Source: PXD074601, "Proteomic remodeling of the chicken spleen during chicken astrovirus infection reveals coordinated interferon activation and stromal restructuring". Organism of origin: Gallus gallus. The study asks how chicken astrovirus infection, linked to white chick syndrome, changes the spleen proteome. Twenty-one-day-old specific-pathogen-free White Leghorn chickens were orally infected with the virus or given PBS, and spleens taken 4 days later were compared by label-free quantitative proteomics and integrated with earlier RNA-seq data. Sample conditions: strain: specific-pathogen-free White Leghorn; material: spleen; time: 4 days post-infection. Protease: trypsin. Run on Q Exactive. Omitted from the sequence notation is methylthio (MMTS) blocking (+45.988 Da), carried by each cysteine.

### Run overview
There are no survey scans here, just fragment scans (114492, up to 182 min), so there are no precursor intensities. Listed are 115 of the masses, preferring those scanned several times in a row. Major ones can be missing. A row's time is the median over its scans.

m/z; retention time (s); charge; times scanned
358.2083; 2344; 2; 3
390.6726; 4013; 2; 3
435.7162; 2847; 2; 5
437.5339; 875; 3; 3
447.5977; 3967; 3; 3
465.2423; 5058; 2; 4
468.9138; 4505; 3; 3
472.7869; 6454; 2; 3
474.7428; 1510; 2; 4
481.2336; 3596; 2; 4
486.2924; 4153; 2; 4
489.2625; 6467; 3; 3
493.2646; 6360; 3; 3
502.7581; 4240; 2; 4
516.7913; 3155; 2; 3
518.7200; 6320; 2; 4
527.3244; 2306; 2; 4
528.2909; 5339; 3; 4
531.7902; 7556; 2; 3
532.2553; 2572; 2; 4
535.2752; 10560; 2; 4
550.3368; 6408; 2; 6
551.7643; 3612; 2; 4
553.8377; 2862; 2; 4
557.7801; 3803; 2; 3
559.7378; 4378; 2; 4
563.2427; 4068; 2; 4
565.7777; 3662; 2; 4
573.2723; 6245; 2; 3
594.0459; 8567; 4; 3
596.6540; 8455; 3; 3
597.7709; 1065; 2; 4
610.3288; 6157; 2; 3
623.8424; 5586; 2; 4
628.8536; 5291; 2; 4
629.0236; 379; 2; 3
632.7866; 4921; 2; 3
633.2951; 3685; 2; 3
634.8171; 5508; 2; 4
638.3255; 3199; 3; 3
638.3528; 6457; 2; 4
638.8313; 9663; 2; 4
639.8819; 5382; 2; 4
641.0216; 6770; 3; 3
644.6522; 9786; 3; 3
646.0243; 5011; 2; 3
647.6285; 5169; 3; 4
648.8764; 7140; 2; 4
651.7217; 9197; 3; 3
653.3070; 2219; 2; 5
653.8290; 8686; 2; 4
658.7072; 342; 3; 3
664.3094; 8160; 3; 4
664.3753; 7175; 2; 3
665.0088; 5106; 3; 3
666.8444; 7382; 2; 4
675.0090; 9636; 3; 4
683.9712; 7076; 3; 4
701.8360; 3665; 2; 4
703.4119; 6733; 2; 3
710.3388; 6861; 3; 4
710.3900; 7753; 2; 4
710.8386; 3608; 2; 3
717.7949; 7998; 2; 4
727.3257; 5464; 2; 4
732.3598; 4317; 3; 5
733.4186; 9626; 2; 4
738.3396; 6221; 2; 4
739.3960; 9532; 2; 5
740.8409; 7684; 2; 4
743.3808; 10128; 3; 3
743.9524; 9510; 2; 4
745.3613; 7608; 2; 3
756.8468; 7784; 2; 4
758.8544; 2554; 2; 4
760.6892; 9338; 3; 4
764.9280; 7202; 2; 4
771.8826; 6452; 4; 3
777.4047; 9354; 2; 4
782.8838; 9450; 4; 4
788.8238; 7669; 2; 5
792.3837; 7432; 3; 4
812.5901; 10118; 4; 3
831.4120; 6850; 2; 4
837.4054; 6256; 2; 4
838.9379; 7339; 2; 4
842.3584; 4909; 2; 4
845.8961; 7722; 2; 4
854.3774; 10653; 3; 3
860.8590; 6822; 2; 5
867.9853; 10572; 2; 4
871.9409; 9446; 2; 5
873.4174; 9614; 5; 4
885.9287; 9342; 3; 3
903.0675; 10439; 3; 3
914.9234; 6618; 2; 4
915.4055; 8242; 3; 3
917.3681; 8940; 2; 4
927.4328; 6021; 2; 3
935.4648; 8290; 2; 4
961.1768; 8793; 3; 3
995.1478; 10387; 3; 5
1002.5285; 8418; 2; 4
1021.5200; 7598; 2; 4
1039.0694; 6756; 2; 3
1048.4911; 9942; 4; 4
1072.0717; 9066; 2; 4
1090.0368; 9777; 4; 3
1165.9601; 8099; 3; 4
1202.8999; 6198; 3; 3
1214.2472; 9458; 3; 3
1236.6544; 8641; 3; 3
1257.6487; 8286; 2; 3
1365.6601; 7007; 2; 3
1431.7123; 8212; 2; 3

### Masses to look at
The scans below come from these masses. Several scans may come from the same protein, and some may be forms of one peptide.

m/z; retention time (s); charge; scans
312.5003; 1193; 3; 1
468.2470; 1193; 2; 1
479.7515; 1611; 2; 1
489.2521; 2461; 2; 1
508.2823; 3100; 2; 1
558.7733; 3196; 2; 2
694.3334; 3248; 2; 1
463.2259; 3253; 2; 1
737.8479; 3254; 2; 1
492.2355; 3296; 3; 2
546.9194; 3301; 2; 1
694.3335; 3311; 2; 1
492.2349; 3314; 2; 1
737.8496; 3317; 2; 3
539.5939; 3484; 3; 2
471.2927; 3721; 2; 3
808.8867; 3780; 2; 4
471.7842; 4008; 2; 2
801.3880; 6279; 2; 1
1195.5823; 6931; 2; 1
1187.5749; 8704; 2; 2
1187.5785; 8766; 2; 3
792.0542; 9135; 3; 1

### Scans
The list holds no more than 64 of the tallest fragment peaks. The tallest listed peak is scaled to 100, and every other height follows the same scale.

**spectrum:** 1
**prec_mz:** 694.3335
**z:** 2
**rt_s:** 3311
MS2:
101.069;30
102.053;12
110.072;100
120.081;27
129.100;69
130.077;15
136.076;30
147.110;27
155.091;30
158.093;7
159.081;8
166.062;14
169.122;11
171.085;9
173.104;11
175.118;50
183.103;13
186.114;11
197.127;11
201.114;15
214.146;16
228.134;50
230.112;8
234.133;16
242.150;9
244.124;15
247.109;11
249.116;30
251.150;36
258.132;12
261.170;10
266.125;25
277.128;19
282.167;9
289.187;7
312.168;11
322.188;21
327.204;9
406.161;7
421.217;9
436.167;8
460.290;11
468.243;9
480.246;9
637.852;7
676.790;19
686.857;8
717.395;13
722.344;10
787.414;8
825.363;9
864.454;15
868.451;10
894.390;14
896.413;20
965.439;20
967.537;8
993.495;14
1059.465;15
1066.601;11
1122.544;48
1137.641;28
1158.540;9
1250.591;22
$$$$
Sequence: HQEEFGAEALTR
How sure: very high, 99%
Runners-up: none in contention
From: Hemoglobin subunit alpha-D (HBAD, P02001) (or a close relative)
Matched peaks: y1 at 175.118, y4 at 460.290, y7 at 717.395, y8 at 864.454, y9 at 993.495, y10 at 1122.544, y11 at 1250.591, b2 at 266.125, y1-NH3 at 158.093, internal-EEF at 406.161, immonium Q at 101.069, immonium H at 110.072, immonium F at 120.081

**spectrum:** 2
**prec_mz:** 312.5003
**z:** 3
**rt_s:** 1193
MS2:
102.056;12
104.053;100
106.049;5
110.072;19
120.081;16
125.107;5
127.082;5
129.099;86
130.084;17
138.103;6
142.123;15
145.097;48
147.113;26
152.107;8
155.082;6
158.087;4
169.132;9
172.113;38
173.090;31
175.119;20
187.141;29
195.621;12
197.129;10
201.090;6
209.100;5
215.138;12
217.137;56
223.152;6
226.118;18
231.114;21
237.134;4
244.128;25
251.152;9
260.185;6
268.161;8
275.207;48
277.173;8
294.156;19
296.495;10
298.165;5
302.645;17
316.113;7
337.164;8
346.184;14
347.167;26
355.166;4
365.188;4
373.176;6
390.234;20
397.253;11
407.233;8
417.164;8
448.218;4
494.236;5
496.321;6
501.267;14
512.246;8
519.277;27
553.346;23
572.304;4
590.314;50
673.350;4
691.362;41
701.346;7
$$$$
Sequence: MLTAEDKK
How sure: very high, 99%
Runners-up: none in contention
From: Hemoglobin subunit alpha-D (HBAD, P02001) (or a close relative)
Matched peaks: y1 at 147.113, y2 at 275.207, y3 at 390.234, y3 2+ at 195.621, y4 at 519.277, y5 at 590.314, y6 at 691.362, y1-NH3 at 130.084, y4-H2O at 501.267, y5-H2O at 572.304, y6-H2O at 673.350, a2 at 217.137, internal-AED at 316.113, internal-TAED at 417.164, immonium E at 102.056, immonium M at 104.053

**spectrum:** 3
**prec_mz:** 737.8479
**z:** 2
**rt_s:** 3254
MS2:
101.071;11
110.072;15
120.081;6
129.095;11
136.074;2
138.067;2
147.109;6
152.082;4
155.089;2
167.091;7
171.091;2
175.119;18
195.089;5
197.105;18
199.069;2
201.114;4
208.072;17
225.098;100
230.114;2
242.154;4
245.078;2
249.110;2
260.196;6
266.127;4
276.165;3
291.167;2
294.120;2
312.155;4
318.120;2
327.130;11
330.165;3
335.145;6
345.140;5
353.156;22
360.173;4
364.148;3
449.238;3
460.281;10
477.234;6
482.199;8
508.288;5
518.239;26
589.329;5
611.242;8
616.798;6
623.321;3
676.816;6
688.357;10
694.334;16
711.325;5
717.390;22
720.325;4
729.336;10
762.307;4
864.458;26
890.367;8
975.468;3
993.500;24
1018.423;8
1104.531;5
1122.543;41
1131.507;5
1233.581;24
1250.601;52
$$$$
Compared with scan 1, this peptide measures about 87.03 Da heavier. Recurring here: scan 1's y1, y7, y8, y9, y10 and y11. Moved by the same mass: that scan's b2 to 353.156 (b3 here).
Sequence: SHQEEFGAEALTR
How sure: very high, 99%
Runners-up: none in contention
From: Hemoglobin subunit alpha-D (HBAD, P02001) (or a close relative)
Matched peaks: y1 at 175.119, y2 at 276.165, y5 at 589.329, y7 at 717.390, y8 at 864.458, y9 at 993.500, y10 at 1122.543, y11 at 1250.601, y12 2+ at 694.334, b2 at 225.098, b3 at 353.156, b4 at 482.199, b5 at 611.242, y10-H2O at 1104.531, y11-NH3 at 1233.581, y11-H2O 2+ at 616.798, b3-H2O at 335.145, a2 at 197.105, parent-NH3 2+ at 729.336, immonium Q at 101.071, immonium H at 110.072, immonium F at 120.081

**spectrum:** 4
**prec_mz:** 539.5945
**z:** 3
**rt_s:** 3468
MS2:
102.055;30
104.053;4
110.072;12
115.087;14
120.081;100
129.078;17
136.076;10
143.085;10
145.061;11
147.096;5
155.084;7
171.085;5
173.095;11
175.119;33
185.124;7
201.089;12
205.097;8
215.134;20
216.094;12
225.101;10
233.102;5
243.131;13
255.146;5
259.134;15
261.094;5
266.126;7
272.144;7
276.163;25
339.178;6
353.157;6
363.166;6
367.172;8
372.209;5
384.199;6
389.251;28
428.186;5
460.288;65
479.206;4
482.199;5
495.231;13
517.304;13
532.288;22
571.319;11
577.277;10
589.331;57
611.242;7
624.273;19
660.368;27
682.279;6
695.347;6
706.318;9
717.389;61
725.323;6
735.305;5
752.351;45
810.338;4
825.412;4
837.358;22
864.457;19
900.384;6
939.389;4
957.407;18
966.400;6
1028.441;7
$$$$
Against scan 3, this peptide measures about 142.08 Da heavier. The peaks in common include scan 3's y1, y2, y5, y7 and y8. Moved by the same mass: scan 3's b2 to 367.172 (b4 here), b3 to 495.231 (b5 here), b4 to 624.273 (b6 here).
Sequence: AASHQEEFGAEALTR
How sure: very high, 99%
Runners-up: none in contention
From: Hemoglobin subunit alpha-D (HBAD, P02001) (or a close relative)
Matched peaks: y1 at 175.119, y2 at 276.163, y3 at 389.251, y4 at 460.288, y5 at 589.331, y6 at 660.368, y7 at 717.389, y8 at 864.457, b4 at 367.172, b5 at 495.231, b6 at 624.273, b8 at 900.384, b9 at 957.407, b9 2+ at 479.206, b10 at 1028.441, y5-H2O at 571.319, b7-H2O at 735.305, b9-H2O at 939.389, a2 at 115.087, a4 at 339.178, internal-AE at 201.089, internal-FG at 205.097, internal-SH at 225.101, internal-HQ at 266.126, internal-SHQ at 353.157, internal-SHQE at 482.199, immonium E at 102.055, immonium H at 110.072, immonium F at 120.081

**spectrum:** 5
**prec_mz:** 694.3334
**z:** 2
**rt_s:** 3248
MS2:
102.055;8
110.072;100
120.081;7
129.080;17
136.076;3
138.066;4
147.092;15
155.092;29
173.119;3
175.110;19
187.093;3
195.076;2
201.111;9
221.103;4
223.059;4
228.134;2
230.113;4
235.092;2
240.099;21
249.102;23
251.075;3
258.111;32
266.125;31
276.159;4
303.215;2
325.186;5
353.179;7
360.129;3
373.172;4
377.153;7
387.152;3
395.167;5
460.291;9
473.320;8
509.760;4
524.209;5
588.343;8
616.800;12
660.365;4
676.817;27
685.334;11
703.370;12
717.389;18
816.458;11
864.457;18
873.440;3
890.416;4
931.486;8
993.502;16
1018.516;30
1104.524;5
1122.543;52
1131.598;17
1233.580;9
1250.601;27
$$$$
Same precursor as scan 1. The peaks in common include scan 1's b2, y4, y7, y8, y9, y10 and y11.
Sequence: HQEEFGAEALTR
How sure: very high, 99%
Runners-up: none in contention
From: Hemoglobin subunit alpha-D (HBAD, P02001) (or a close relative)
Matched peaks: y4 at 460.291, y6 at 660.365, y7 at 717.389, y8 at 864.457, y9 at 993.502, y10 at 1122.543, y11 at 1250.601, b2 at 266.125, b3 at 395.167, b4 at 524.209, y10-H2O at 1104.524, y11-NH3 at 1233.580, y11-H2O 2+ at 616.800, b2-NH3 at 249.102, b3-H2O at 377.153, parent-H2O 2+ at 685.334, internal-QEE at 387.152, immonium E at 102.055, immonium H at 110.072, immonium F at 120.081

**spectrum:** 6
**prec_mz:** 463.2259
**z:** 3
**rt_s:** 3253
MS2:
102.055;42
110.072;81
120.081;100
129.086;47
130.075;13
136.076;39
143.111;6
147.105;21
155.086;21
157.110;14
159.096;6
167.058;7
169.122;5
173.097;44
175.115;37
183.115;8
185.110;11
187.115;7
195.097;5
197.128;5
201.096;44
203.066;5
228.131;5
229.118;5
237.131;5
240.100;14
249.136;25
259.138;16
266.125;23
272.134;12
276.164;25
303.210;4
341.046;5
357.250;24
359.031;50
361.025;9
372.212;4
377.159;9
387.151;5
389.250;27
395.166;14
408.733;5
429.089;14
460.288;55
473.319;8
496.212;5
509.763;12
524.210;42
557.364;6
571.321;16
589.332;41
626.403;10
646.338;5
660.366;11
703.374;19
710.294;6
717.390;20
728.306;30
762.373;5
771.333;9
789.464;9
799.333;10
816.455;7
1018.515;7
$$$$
The same neutral mass as scan 1, at another charge. Shared peaks include scan 1's b2, y4 and y7.
Sequence: HQEEFGAEALTR
How sure: very high, 99%
Runners-up: none in contention
From: Hemoglobin subunit alpha-D (HBAD, P02001) (or a close relative)
Matched peaks: y2 at 276.164, y3 at 389.250, y4 at 460.288, y5 at 589.332, y6 at 660.366, y7 at 717.390, b2 at 266.125, b3 at 395.166, b4 at 524.210, b6 at 728.306, b7 at 799.333, y2-NH3 at 259.138, y2-NH3 2+ at 130.075, y5-H2O at 571.321, b3-H2O at 377.159, b6-H2O at 710.294, a4 at 496.212, internal-QEE at 387.151, immonium E at 102.055, immonium H at 110.072, immonium F at 120.081

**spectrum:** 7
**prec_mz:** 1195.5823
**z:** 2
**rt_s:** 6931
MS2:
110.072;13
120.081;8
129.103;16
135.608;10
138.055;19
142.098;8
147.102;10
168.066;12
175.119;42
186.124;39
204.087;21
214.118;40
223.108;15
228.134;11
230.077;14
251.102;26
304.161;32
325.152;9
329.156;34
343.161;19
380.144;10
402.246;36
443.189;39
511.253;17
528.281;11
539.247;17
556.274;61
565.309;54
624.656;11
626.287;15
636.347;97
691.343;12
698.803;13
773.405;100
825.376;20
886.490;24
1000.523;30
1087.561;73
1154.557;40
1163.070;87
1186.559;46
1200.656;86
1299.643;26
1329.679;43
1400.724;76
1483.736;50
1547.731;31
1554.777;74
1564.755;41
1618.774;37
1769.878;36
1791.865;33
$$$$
Sequence: NVDNLSQAM[Oxidation]AELSNLHAYNLR isolated at M+1
How sure: very high, 99%
Runners-up: none in contention
From: Hemoglobin subunit alpha-D (HBAD, P02001) (or a close relative)
Matched peaks: y1 at 175.119, y3 at 402.246, y4 at 565.309, y5 at 636.347, y6 at 773.405, y7 at 886.490, y8 at 1000.523, y9 at 1087.561, y10 at 1200.656, y11 at 1329.679, y12 at 1400.724, y14 at 1618.774, b2 at 214.118, b4 at 443.189, b5 at 556.274, b5-NH3 at 539.247, b6-NH3 at 626.287, b8-NH3 at 825.376, a2 at 186.124, a5 at 528.281, parent-NH3 2+ at 1186.559, internal-NL at 228.134, internal-DN at 230.077, internal-DNL at 343.161, immonium H at 110.072

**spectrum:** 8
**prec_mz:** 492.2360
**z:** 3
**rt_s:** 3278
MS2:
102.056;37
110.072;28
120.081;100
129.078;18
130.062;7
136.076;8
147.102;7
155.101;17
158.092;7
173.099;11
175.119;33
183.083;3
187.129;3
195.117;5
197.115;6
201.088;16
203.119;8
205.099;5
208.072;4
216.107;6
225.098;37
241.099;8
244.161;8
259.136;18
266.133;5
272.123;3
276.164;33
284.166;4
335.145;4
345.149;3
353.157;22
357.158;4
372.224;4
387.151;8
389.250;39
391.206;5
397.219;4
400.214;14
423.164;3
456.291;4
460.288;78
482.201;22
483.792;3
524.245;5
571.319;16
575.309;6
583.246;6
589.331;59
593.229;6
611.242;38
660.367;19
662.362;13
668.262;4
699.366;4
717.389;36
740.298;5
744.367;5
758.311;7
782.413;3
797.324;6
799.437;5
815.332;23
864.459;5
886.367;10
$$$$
The same neutral mass as scan 3, at another charge and at about the same time. Recurring here: scan 3's b3, b4, b5, y1, y2, y5, y7 and y8.
Sequence: SHQEEFGAEALTR
How sure: very high, 99%
Runners-up: none in contention
From: Hemoglobin subunit alpha-D (HBAD, P02001) (or a close relative)
Matched peaks: y1 at 175.119, y2 at 276.164, y3 at 389.250, y4 at 460.288, y5 at 589.331, y6 at 660.367, y7 at 717.389, y8 at 864.459, b2 at 225.098, b3 at 353.157, b4 at 482.201, b5 at 611.242, b6 at 758.311, b7 at 815.332, b8 at 886.367, y1-NH3 at 158.092, y3-NH3 at 372.224, y5-H2O at 571.319, b3-H2O at 335.145, b5-H2O at 593.229, b6-H2O at 740.298, b7-H2O at 797.324, a5 at 583.246, internal-AE at 201.088, internal-FG at 205.099, internal-AEA at 272.123, internal-QEE at 387.151, immonium E at 102.056, immonium H at 110.072, immonium F at 120.081

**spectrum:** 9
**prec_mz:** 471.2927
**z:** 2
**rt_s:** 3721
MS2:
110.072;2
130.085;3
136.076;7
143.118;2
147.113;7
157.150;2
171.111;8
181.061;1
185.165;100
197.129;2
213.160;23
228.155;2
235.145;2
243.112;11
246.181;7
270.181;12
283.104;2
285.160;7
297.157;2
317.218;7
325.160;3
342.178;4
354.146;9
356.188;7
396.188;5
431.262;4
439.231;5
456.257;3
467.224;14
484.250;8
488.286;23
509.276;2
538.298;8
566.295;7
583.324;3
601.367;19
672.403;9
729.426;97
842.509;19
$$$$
Sequence: VLGALGNAVK
How sure: very high, 99%
Runners-up: none in contention
From: Hemoglobin subunit alpha-D (HBAD, P02001) (or a close relative)
Matched peaks: y1 at 147.113, y2 at 246.181, y3 at 317.218, y4 at 431.262, y5 at 488.286, y6 at 601.367, y7 at 672.403, y8 at 729.426, y9 at 842.509, b2 at 213.160, b3 at 270.181, y1-NH3 at 130.085, a2 at 185.165, internal-LG-CO at 143.118, internal-LG at 171.111, internal-GNAV at 342.178

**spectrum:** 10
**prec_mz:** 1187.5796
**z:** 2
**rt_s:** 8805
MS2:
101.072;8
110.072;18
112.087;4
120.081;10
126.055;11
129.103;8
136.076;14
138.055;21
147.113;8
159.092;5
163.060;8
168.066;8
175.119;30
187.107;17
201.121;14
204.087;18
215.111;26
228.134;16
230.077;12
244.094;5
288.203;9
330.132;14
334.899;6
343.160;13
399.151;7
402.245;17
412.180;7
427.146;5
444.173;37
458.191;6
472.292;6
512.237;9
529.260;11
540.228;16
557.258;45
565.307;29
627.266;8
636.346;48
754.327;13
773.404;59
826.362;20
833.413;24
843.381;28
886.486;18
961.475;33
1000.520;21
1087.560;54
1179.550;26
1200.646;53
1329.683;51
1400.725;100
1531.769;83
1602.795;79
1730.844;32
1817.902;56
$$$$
Sequence: N[Deamidated]VDNLSQAMAELSNLHAYNLR
How sure: high, 90%
Runners-up: none in contention
From: Hemoglobin subunit alpha-D (HBAD, P02001) (or a close relative)
Matched peaks: y1 at 175.119, y2 at 288.203, y3 at 402.245, y4 at 565.307, y5 at 636.346, y6 at 773.404, y7 at 886.486, y8 at 1000.520, y9 at 1087.560, y10 at 1200.646, y11 at 1329.683, y12 at 1400.725, y13 at 1531.769, y14 at 1602.795, y15 at 1730.844, y16 at 1817.902, b3 at 330.132, b4 at 444.173, b5 at 557.258, b8 at 843.381, b4-NH3 at 427.146, b5-NH3 at 540.228, b6-NH3 at 627.266, b7-H2O at 754.327, b8-NH3 at 826.362, a2 at 187.107, a5 at 529.260, internal-LS at 201.121, internal-NL at 228.134, internal-DN at 230.077, internal-DNL at 343.160, immonium Q at 101.072, immonium H at 110.072, immonium R-NH3 at 112.087, immonium Y at 136.076

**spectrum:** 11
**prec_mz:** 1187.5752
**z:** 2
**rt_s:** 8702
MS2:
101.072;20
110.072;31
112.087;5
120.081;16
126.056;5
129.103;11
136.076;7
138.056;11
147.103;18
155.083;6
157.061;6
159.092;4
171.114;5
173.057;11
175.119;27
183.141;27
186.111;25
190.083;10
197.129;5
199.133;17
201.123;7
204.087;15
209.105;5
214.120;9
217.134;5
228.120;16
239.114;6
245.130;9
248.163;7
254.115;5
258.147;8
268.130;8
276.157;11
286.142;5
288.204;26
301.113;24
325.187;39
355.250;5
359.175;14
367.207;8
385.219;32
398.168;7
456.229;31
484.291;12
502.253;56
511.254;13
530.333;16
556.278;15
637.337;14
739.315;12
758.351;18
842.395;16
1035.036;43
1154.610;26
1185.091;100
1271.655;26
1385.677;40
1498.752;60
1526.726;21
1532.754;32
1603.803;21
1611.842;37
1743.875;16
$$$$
Sequence: NVDNLSQAMAELSNLHAYN[Deamidated]LR
How sure: low, 60%
Runners-up: NVDNLSQAMAELSN[Deamidated]LHAYNLR (very low, 10%)
From: Hemoglobin subunit alpha-D (HBAD, P02001) (or a close relative), if the peptide is right
Matched peaks under the best match: y1 at 175.119, y2 at 288.204, y5 at 637.337, y13 at 1532.754, y14 at 1603.803, b2 at 214.120, b5 at 556.278, b8 at 842.395, y3-H2O at 385.219, immonium Q at 101.072, immonium H at 110.072, immonium R-NH3 at 112.087, immonium Y at 136.076

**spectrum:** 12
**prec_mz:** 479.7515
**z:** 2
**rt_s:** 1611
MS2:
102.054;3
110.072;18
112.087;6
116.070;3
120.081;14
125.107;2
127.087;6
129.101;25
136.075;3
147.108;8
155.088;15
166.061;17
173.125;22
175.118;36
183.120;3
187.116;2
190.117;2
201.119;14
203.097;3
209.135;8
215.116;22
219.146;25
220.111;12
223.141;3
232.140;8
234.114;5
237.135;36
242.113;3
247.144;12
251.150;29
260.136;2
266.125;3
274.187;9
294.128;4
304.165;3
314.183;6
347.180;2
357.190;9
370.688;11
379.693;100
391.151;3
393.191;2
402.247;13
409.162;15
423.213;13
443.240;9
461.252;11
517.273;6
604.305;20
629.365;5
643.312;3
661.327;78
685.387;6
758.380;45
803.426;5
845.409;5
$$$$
Sequence: LSPGSDQVR
How sure: very high, 99%
Runners-up: none in contention
From: Hemoglobin subunit alpha-D (HBAD, P02001) (or a close relative)
Matched peaks: y1 at 175.118, y2 at 274.187, y3 at 402.247, y4 at 517.273, y5 at 604.305, y6 at 661.327, y7 at 758.380, y7 2+ at 379.693, y8 at 845.409, y8 2+ at 423.213, y6-H2O at 643.312, y7-H2O 2+ at 370.688, internal-SPG at 242.113, immonium R-NH3 at 112.087

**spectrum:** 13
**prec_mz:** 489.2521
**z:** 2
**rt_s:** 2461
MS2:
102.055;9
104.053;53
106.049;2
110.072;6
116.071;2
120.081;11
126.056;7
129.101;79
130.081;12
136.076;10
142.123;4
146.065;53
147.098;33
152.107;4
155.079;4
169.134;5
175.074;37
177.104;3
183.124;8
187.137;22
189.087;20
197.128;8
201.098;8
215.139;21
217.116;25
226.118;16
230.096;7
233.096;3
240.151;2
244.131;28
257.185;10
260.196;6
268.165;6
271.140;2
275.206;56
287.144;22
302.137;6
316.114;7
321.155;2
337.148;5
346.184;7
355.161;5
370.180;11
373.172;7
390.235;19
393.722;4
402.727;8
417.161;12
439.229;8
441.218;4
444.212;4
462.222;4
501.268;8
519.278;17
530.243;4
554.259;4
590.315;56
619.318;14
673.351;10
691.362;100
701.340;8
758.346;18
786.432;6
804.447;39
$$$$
Against scan 2, this peptide measures about 42.01 Da heavier. Shared peaks include scan 2's y2, y3, y4, y5 and y6.
Sequence: [Acetyl]-MLTAEDKK
How sure: very high, 99%
Runners-up: none in contention
From: Hemoglobin subunit alpha-D (HBAD, P02001) (or a close relative)
Matched peaks: y2 at 275.206, y3 at 390.235, y4 at 519.278, y5 at 590.315, y6 at 691.362, y6 2+ at 346.184, y7 at 804.447, y7 2+ at 402.727, b2 at 287.144, y1-H2O at 129.101, y4-H2O at 501.268, y6-H2O at 673.351, y7-H2O at 786.432, y7-H2O 2+ at 393.722, b3-H2O at 370.180, b4-H2O at 441.218, a1 at 146.065, internal-LT-H2O at 197.128, internal-LT at 215.139, internal-DK at 244.131, internal-TAE at 302.137, internal-AED at 316.114, internal-EDK-H2O at 355.161, internal-EDK at 373.172, internal-TAED at 417.161, internal-AEDK at 444.212, immonium E at 102.055, immonium M at 104.053

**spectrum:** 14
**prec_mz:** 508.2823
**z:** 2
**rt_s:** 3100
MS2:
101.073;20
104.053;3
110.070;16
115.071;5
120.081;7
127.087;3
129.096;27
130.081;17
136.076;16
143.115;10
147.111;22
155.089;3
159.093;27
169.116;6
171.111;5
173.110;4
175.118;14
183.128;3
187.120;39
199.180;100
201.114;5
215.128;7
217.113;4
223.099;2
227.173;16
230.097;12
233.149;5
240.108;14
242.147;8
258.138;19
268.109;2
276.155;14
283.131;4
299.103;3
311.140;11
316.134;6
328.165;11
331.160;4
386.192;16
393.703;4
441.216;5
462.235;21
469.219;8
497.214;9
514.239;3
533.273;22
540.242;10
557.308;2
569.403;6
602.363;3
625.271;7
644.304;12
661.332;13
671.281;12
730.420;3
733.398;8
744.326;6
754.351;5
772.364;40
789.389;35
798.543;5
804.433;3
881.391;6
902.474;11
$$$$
Sequence: LIQQAWEK
How sure: very high, 99%
Runners-up: none in contention
From: Hemoglobin subunit alpha-D (HBAD, P02001) (or a close relative)
Matched peaks: y1 at 147.111, y2 at 276.155, y3 at 462.235, y4 at 533.273, y5 at 661.332, y6 at 789.389, y7 at 902.474, b2 at 227.173, y5-NH3 at 644.304, y6-NH3 at 772.364, y6-H2O 2+ at 386.192, a2 at 199.180, internal-QQAW at 514.239, immonium W at 159.093

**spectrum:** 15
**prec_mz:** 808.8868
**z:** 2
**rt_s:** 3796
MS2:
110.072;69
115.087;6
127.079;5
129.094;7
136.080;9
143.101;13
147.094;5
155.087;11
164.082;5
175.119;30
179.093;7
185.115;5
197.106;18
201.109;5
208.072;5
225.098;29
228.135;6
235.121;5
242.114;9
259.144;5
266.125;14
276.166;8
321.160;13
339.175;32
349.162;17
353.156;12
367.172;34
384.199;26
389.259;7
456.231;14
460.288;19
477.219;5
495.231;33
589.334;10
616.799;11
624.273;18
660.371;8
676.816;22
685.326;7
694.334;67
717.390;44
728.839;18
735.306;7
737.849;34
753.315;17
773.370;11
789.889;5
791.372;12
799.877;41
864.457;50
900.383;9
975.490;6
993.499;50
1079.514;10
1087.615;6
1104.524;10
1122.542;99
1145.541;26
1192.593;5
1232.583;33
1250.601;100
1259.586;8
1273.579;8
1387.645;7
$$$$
Same neutral mass as scan 4, at another charge, but 5 min later. Shared peaks include that scan's b8, y1, y2, y4, y5, y6, y7 and y8.
Sequence: AASHQEEFGAEALTR
How sure: very high, 99%
Runners-up: none in contention
From: Hemoglobin subunit alpha-D (HBAD, P02001) (or a close relative)
Matched peaks: y1 at 175.119, y2 at 276.166, y4 at 460.288, y5 at 589.334, y6 at 660.371, y7 at 717.390, y8 at 864.457, y9 at 993.499, y10 at 1122.542, y11 at 1250.601, y12 2+ at 694.334, y13 2+ at 737.849, y14 2+ at 773.370, b4 at 367.172, b5 at 495.231, b6 at 624.273, b7 at 753.315, b8 at 900.383, y9-H2O at 975.490, y10-H2O at 1104.524, y11-H2O at 1232.583, y11-H2O 2+ at 616.799, y12-H2O 2+ at 685.326, y13-H2O 2+ at 728.839, b4-H2O at 349.162, b5-H2O at 477.219, b7-H2O at 735.306, a2 at 115.087, a4 at 339.175, parent-H2O 2+ at 799.877, internal-SH at 225.098, internal-HQ at 266.125, internal-SHQ at 353.156, immonium H at 110.072

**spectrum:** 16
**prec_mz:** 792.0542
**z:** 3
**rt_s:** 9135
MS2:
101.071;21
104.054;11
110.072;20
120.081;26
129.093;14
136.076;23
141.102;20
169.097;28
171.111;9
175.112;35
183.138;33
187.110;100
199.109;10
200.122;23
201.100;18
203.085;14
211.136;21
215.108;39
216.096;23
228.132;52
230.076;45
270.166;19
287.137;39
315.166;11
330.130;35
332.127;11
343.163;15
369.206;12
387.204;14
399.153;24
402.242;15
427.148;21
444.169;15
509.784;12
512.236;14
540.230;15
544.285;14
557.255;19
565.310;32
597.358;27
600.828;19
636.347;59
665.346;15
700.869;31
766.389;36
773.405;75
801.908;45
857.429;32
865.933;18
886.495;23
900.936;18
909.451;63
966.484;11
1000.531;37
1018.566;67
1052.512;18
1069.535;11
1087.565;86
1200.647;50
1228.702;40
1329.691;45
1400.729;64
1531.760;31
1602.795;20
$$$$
The same neutral mass as scan 10, in a different charge state, but 6 min later. The peaks in common include that scan's y7, y8, y9, y10, y11, y12, y13 and y14.
Sequence: N[Deamidated]VDNLSQAMAELSNLHAYNLR
How sure: high, 95%
Runners-up: none in contention
From: Hemoglobin subunit alpha-D (HBAD, P02001) (or a close relative)
Matched peaks: y3 at 402.242, y4 at 565.310, y5 at 636.347, y6 at 773.405, y6 2+ at 387.204, y7 at 886.495, y8 at 1000.531, y9 at 1087.565, y9 2+ at 544.285, y10 at 1200.647, y10 2+ at 600.828, y11 at 1329.691, y11 2+ at 665.346, y12 at 1400.729, y12 2+ at 700.869, y13 at 1531.760, y13 2+ at 766.389, y14 at 1602.795, y14 2+ at 801.908, y15 2+ at 865.933, y16 2+ at 909.451, b3 at 330.130, b4 at 444.169, b5 at 557.255, y15-NH3 2+ at 857.429, y16-NH3 2+ at 900.936, b4-NH3 at 427.148, b5-NH3 at 540.230, a2 at 187.110, internal-AM at 203.085, internal-SQ at 216.096, internal-NL at 228.132, internal-DN at 230.076, internal-SQA at 287.137, internal-NLS at 315.166, internal-MAE at 332.127, internal-DNL at 343.163, immonium Q at 101.071, immonium M at 104.054, immonium H at 110.072, immonium Y at 136.076

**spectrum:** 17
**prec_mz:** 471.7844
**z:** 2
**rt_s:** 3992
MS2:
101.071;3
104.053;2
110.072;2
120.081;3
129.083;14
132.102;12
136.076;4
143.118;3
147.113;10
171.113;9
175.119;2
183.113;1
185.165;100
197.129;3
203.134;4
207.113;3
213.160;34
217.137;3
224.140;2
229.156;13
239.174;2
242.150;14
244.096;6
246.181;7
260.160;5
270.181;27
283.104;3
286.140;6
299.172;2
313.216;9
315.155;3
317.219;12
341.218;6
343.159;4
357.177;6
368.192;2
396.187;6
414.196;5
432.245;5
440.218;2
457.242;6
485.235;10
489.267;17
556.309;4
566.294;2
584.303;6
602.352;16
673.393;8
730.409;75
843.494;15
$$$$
Relative to scan 9, the neutral mass is about 0.98 Da heavier. Shared peaks include scan 9's b2, b3, y1, y2 and y3. Shifted by that mass: scan 9's y4 to 432.245, y5 to 489.267, y6 to 602.352, y7 to 673.393, y8 to 730.409.
Sequence: VLGALGN[Deamidated]AVK
How sure: very high, 99%
Runners-up: none in contention
From: Hemoglobin subunit alpha-D (HBAD, P02001) (or a close relative)
Matched peaks: y1 at 147.113, y2 at 246.181, y3 at 317.219, y4 at 432.245, y5 at 489.267, y6 at 602.352, y7 at 673.393, y8 at 730.409, y9 at 843.494, b2 at 213.160, b3 at 270.181, b4 at 341.218, y2-NH3 at 229.156, a2 at 185.165, internal-LG-CO at 143.118, internal-LG at 171.113, internal-LGA at 242.150, internal-LGN[Deamidated] at 286.140, internal-GALG at 299.172, internal-GN[Deamidated]AV at 343.159, internal-ALGN[Deamidated] at 357.177

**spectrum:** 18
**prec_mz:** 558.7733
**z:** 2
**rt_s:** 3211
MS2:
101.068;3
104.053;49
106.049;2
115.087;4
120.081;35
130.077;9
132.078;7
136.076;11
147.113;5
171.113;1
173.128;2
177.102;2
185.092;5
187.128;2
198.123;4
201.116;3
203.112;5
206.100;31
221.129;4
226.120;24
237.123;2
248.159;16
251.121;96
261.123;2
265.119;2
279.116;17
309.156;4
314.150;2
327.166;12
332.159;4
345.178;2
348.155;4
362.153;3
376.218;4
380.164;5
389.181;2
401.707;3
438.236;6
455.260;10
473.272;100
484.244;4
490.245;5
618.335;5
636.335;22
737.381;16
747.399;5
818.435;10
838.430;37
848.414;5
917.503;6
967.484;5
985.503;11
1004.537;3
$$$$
Sequence: MFTTYPQTK
How sure: very high, 99%
Runners-up: none in contention
From: Hemoglobin subunit alpha-D (HBAD, P02001) (or a close relative)
Matched peaks: y1 at 147.113, y2 at 248.159, y3 at 376.218, y4 at 473.272, y5 at 636.335, y6 at 737.381, y7 at 838.430, y8 at 985.503, b2 at 279.116, b3 at 380.164, y4-H2O at 455.260, y8-H2O at 967.484, y8-H2O 2+ at 484.244, b3-H2O at 362.153, a2 at 251.121, internal-PQ-CO at 198.123, internal-PQ at 226.120, internal-TY-CO at 237.123, internal-YP at 261.123, internal-TY at 265.119, internal-PQT-H2O at 309.156, internal-PQT at 327.166, internal-YPQ at 389.181, immonium M at 104.053, immonium F at 120.081, immonium Y at 136.076

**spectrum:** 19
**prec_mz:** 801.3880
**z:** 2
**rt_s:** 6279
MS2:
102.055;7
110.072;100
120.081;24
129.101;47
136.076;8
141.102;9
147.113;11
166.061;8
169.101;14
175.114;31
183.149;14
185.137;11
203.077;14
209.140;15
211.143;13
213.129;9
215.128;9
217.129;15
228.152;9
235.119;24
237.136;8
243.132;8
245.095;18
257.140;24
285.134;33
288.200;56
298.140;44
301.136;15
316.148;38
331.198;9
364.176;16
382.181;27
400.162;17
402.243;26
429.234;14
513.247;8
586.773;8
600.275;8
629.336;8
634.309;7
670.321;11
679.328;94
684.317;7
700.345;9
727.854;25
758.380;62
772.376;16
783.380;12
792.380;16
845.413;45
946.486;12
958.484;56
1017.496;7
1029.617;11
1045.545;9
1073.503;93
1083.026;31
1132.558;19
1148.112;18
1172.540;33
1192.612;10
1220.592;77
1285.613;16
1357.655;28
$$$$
Compared with scan 12, this peptide measures about 643.27 Da heavier. Shared peaks include that scan's y3, y7 and y8.
Sequence: FPHFDLSPGSDQVR
How sure: very high, 99%
Runners-up: none in contention
From: Hemoglobin subunit alpha-D (HBAD, P02001) (or a close relative)
Matched peaks: y3 at 402.243, y7 at 758.380, y8 at 845.413, y9 at 958.484, y10 at 1073.503, y11 at 1220.592, y12 at 1357.655, y12 2+ at 679.328, y13 2+ at 727.854, b3 at 382.181, y12-H2O 2+ at 670.321, b3-H2O at 364.176, parent-H2O 2+ at 792.380, internal-PH at 235.119, internal-HF-CO at 257.140, internal-HF at 285.134, internal-DLS-H2O at 298.140, internal-DLS at 316.148, internal-HFD at 400.162, internal-HFDL at 513.247, immonium H at 110.072, immonium F at 120.081

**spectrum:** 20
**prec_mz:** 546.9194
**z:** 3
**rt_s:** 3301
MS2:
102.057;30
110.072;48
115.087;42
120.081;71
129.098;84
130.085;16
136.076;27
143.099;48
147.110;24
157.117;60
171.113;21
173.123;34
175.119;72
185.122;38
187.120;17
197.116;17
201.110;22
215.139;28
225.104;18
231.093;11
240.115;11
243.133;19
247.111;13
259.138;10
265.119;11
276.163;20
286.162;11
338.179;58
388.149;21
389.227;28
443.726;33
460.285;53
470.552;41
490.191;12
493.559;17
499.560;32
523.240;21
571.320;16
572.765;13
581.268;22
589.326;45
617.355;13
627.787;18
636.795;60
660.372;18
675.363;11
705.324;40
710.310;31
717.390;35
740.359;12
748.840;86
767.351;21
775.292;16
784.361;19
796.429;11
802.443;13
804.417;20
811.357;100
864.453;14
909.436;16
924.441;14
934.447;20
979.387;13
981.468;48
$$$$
Compared with scan 4, the neutral mass is about 21.97 Da heavier. The peaks in common include scan 4's y1, y2, y4, y5, y6, y7 and y8. Moved by the same mass, divided by the ion's charge: scan 4's b9 to 979.387, b9 2+ to 490.191.
Sequence: AASHQEEFGAEALTR + a sodium ion in place of a proton (+21.982 Da) (site open)
How sure: high, 90%
Runners-up: none in contention
From: Hemoglobin subunit alpha-D (HBAD, P02001) (or a close relative)
Matched peaks: y1 at 175.119, y2 at 276.163, y4 at 460.285, y5 at 589.326, y6 at 660.372, y7 at 717.390, y8 at 864.453, y10 2+ at 572.765, y11 2+ at 636.795, y12 2+ at 705.324, y12 3+ at 470.552, y13 2+ at 748.840, y13 3+ at 499.560, y14 2+ at 784.361, y14 3+ at 523.240, b7 at 775.292, b7 2+ at 388.149, b9 at 979.387, b9 2+ at 490.191, y2-NH3 at 259.138, y5-H2O at 571.320, y5-H2O 2+ at 286.162, y11-H2O 2+ at 627.787, a2 at 115.087, immonium H at 110.072, immonium F at 120.081

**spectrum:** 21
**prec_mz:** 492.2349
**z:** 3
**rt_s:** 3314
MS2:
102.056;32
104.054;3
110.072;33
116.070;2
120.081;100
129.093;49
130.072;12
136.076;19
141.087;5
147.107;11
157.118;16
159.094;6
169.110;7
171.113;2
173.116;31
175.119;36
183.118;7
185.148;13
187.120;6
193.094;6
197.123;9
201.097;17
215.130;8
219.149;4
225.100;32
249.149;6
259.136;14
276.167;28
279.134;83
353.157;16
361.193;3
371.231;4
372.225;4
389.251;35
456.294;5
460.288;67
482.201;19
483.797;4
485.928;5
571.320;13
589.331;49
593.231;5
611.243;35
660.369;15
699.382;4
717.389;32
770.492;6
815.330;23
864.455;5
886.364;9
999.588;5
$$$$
Same neutral mass as scan 3, in a different charge state. The peaks in common include that scan's b3, b4, b5, y1, y2, y5, y7 and y8.
Sequence: SHQEEFGAEALTR
How sure: very high, 99%
Runners-up: none in contention
From: Hemoglobin subunit alpha-D (HBAD, P02001) (or a close relative)
Matched peaks: y1 at 175.119, y2 at 276.167, y3 at 389.251, y4 at 460.288, y5 at 589.331, y6 at 660.369, y7 at 717.389, y8 at 864.455, b2 at 225.100, b3 at 353.157, b4 at 482.201, b5 at 611.243, b7 at 815.330, b8 at 886.364, y2-NH3 2+ at 130.072, y3-NH3 at 372.225, y5-H2O at 571.320, y7-H2O at 699.382, b5-H2O at 593.231, immonium E at 102.056, immonium H at 110.072, immonium F at 120.081

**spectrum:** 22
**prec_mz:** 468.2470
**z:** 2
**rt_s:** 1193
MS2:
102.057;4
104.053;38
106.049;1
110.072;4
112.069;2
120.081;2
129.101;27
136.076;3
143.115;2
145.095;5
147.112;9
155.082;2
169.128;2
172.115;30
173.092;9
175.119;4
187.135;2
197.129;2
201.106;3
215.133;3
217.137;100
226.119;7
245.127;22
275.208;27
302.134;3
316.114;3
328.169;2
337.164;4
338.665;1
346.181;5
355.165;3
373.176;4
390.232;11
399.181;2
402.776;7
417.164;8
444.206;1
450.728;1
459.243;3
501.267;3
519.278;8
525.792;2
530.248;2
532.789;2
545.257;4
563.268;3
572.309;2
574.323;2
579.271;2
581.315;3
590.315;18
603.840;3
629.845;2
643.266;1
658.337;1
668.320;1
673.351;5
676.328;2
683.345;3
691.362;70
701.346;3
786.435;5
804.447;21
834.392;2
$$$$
The same neutral mass as scan 2, at another charge and at about the same time. The peaks in common include scan 2's y1, y2, y3, y4, y5 and y6.
Sequence: MLTAEDKK
How sure: very high, 99%
Runners-up: none in contention
From: Hemoglobin subunit alpha-D (HBAD, P02001) (or a close relative)
Matched peaks: y1 at 147.112, y2 at 275.208, y3 at 390.232, y4 at 519.278, y5 at 590.315, y6 at 691.362, y7 at 804.447, b3 at 346.181, y1-H2O at 129.101, y4-H2O at 501.267, y5-H2O at 572.309, y6-H2O at 673.351, y7-H2O at 786.435, b3-H2O at 328.169, a2 at 217.137, parent-H2O 2+ at 459.243, internal-TA-CO at 145.095, internal-TA-H2O at 155.082, internal-TA at 173.092, internal-TAE at 302.134, internal-AED at 316.114, internal-TAED at 417.164, internal-AEDK at 444.206, immonium E at 102.057, immonium M at 104.053

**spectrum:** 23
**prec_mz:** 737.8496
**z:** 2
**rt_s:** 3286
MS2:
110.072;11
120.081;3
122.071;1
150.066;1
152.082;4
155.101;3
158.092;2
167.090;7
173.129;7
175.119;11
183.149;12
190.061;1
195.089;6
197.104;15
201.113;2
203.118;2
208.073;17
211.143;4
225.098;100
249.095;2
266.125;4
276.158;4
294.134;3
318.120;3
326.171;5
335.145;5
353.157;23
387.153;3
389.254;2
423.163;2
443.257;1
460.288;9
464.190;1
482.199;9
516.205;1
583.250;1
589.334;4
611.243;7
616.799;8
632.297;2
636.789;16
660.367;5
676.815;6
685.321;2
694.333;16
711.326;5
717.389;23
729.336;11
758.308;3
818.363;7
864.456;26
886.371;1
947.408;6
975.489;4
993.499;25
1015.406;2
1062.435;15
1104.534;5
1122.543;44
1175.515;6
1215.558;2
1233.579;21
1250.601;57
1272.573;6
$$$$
The same neutral mass as scan 8, in a different charge state and at about the same time. The peaks in common include that scan's b8, y1, y3, y4, y5, y6, y7 and y8.
Sequence: SHQEEFGAEALTR
How sure: very high, 99%
Runners-up: none in contention
From: Hemoglobin subunit alpha-D (HBAD, P02001) (or a close relative)
Matched peaks: y1 at 175.119, y3 at 389.254, y4 at 460.288, y5 at 589.334, y6 at 660.367, y7 at 717.389, y8 at 864.456, y9 at 993.499, y10 at 1122.543, y11 at 1250.601, y12 2+ at 694.333, b2 at 225.098, b3 at 353.157, b4 at 482.199, b5 at 611.243, b6 at 758.308, b8 at 886.371, b9 at 1015.406, y1-NH3 at 158.092, y4-NH3 at 443.257, y9-H2O at 975.489, y10-H2O at 1104.534, y11-NH3 at 1233.579, y11-H2O 2+ at 616.799, b3-H2O at 335.145, b4-H2O at 464.190, a2 at 197.104, a5 at 583.250, parent-NH3 2+ at 729.336, internal-HQ at 266.125, internal-QEE at 387.153, immonium H at 110.072, immonium F at 120.081

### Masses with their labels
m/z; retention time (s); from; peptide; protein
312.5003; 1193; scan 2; MLTAEDKK; HBAD (or a close relative)
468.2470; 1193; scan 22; MLTAEDKK; HBAD (or a close relative)
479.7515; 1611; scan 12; LSPGSDQVR; HBAD (or a close relative)
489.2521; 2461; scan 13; [Acetyl]-MLTAEDKK; HBAD (or a close relative)
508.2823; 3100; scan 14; LIQQAWEK; HBAD (or a close relative)
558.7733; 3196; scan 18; MFTTYPQTK; HBAD (or a close relative)
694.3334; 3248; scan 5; HQEEFGAEALTR; HBAD (or a close relative)
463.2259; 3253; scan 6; HQEEFGAEALTR; HBAD (or a close relative)
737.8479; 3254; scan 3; SHQEEFGAEALTR; HBAD (or a close relative)
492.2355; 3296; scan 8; SHQEEFGAEALTR; HBAD (or a close relative)
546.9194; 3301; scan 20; AASHQEEFGAEALTR plus a sodium ion in place of a proton (+21.982 Da), site not determined; HBAD (or a close relative)
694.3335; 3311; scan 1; HQEEFGAEALTR; HBAD (or a close relative)
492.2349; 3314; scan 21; SHQEEFGAEALTR; HBAD (or a close relative)
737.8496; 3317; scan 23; SHQEEFGAEALTR; HBAD (or a close relative)
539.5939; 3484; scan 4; AASHQEEFGAEALTR; HBAD (or a close relative)
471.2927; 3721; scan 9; VLGALGNAVK; HBAD (or a close relative)
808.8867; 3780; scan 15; AASHQEEFGAEALTR; HBAD (or a close relative)
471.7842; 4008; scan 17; VLGALGN[Deamidated]AVK; HBAD (or a close relative)
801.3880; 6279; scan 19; FPHFDLSPGSDQVR; HBAD (or a close relative)
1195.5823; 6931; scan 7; NVDNLSQAM[Oxidation]AELSNLHAYNLR isolated at M+1; HBAD (or a close relative)
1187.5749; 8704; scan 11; NVDNLSQAMAELSNLHAYN[Deamidated]LR (uncertain); HBAD (or a close relative), if the peptide is right
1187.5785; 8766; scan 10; N[Deamidated]VDNLSQAMAELSNLHAYNLR; HBAD (or a close relative)
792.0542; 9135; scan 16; N[Deamidated]VDNLSQAMAELSNLHAYNLR; HBAD (or a close relative)

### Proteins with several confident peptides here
- Scans 1, 2, 3, 4, 5, 6, 7, 8, 9, 10, 12, 13, 14, 15, 16, 17, 18, 19, 20, 21, 22 and 23: 10 peptides of Hemoglobin subunit alpha-D (HBAD, P02001). These scans cover residues 1-40, 43-56 and 62-92 of its 141 residues. Scan 11 may belong here too.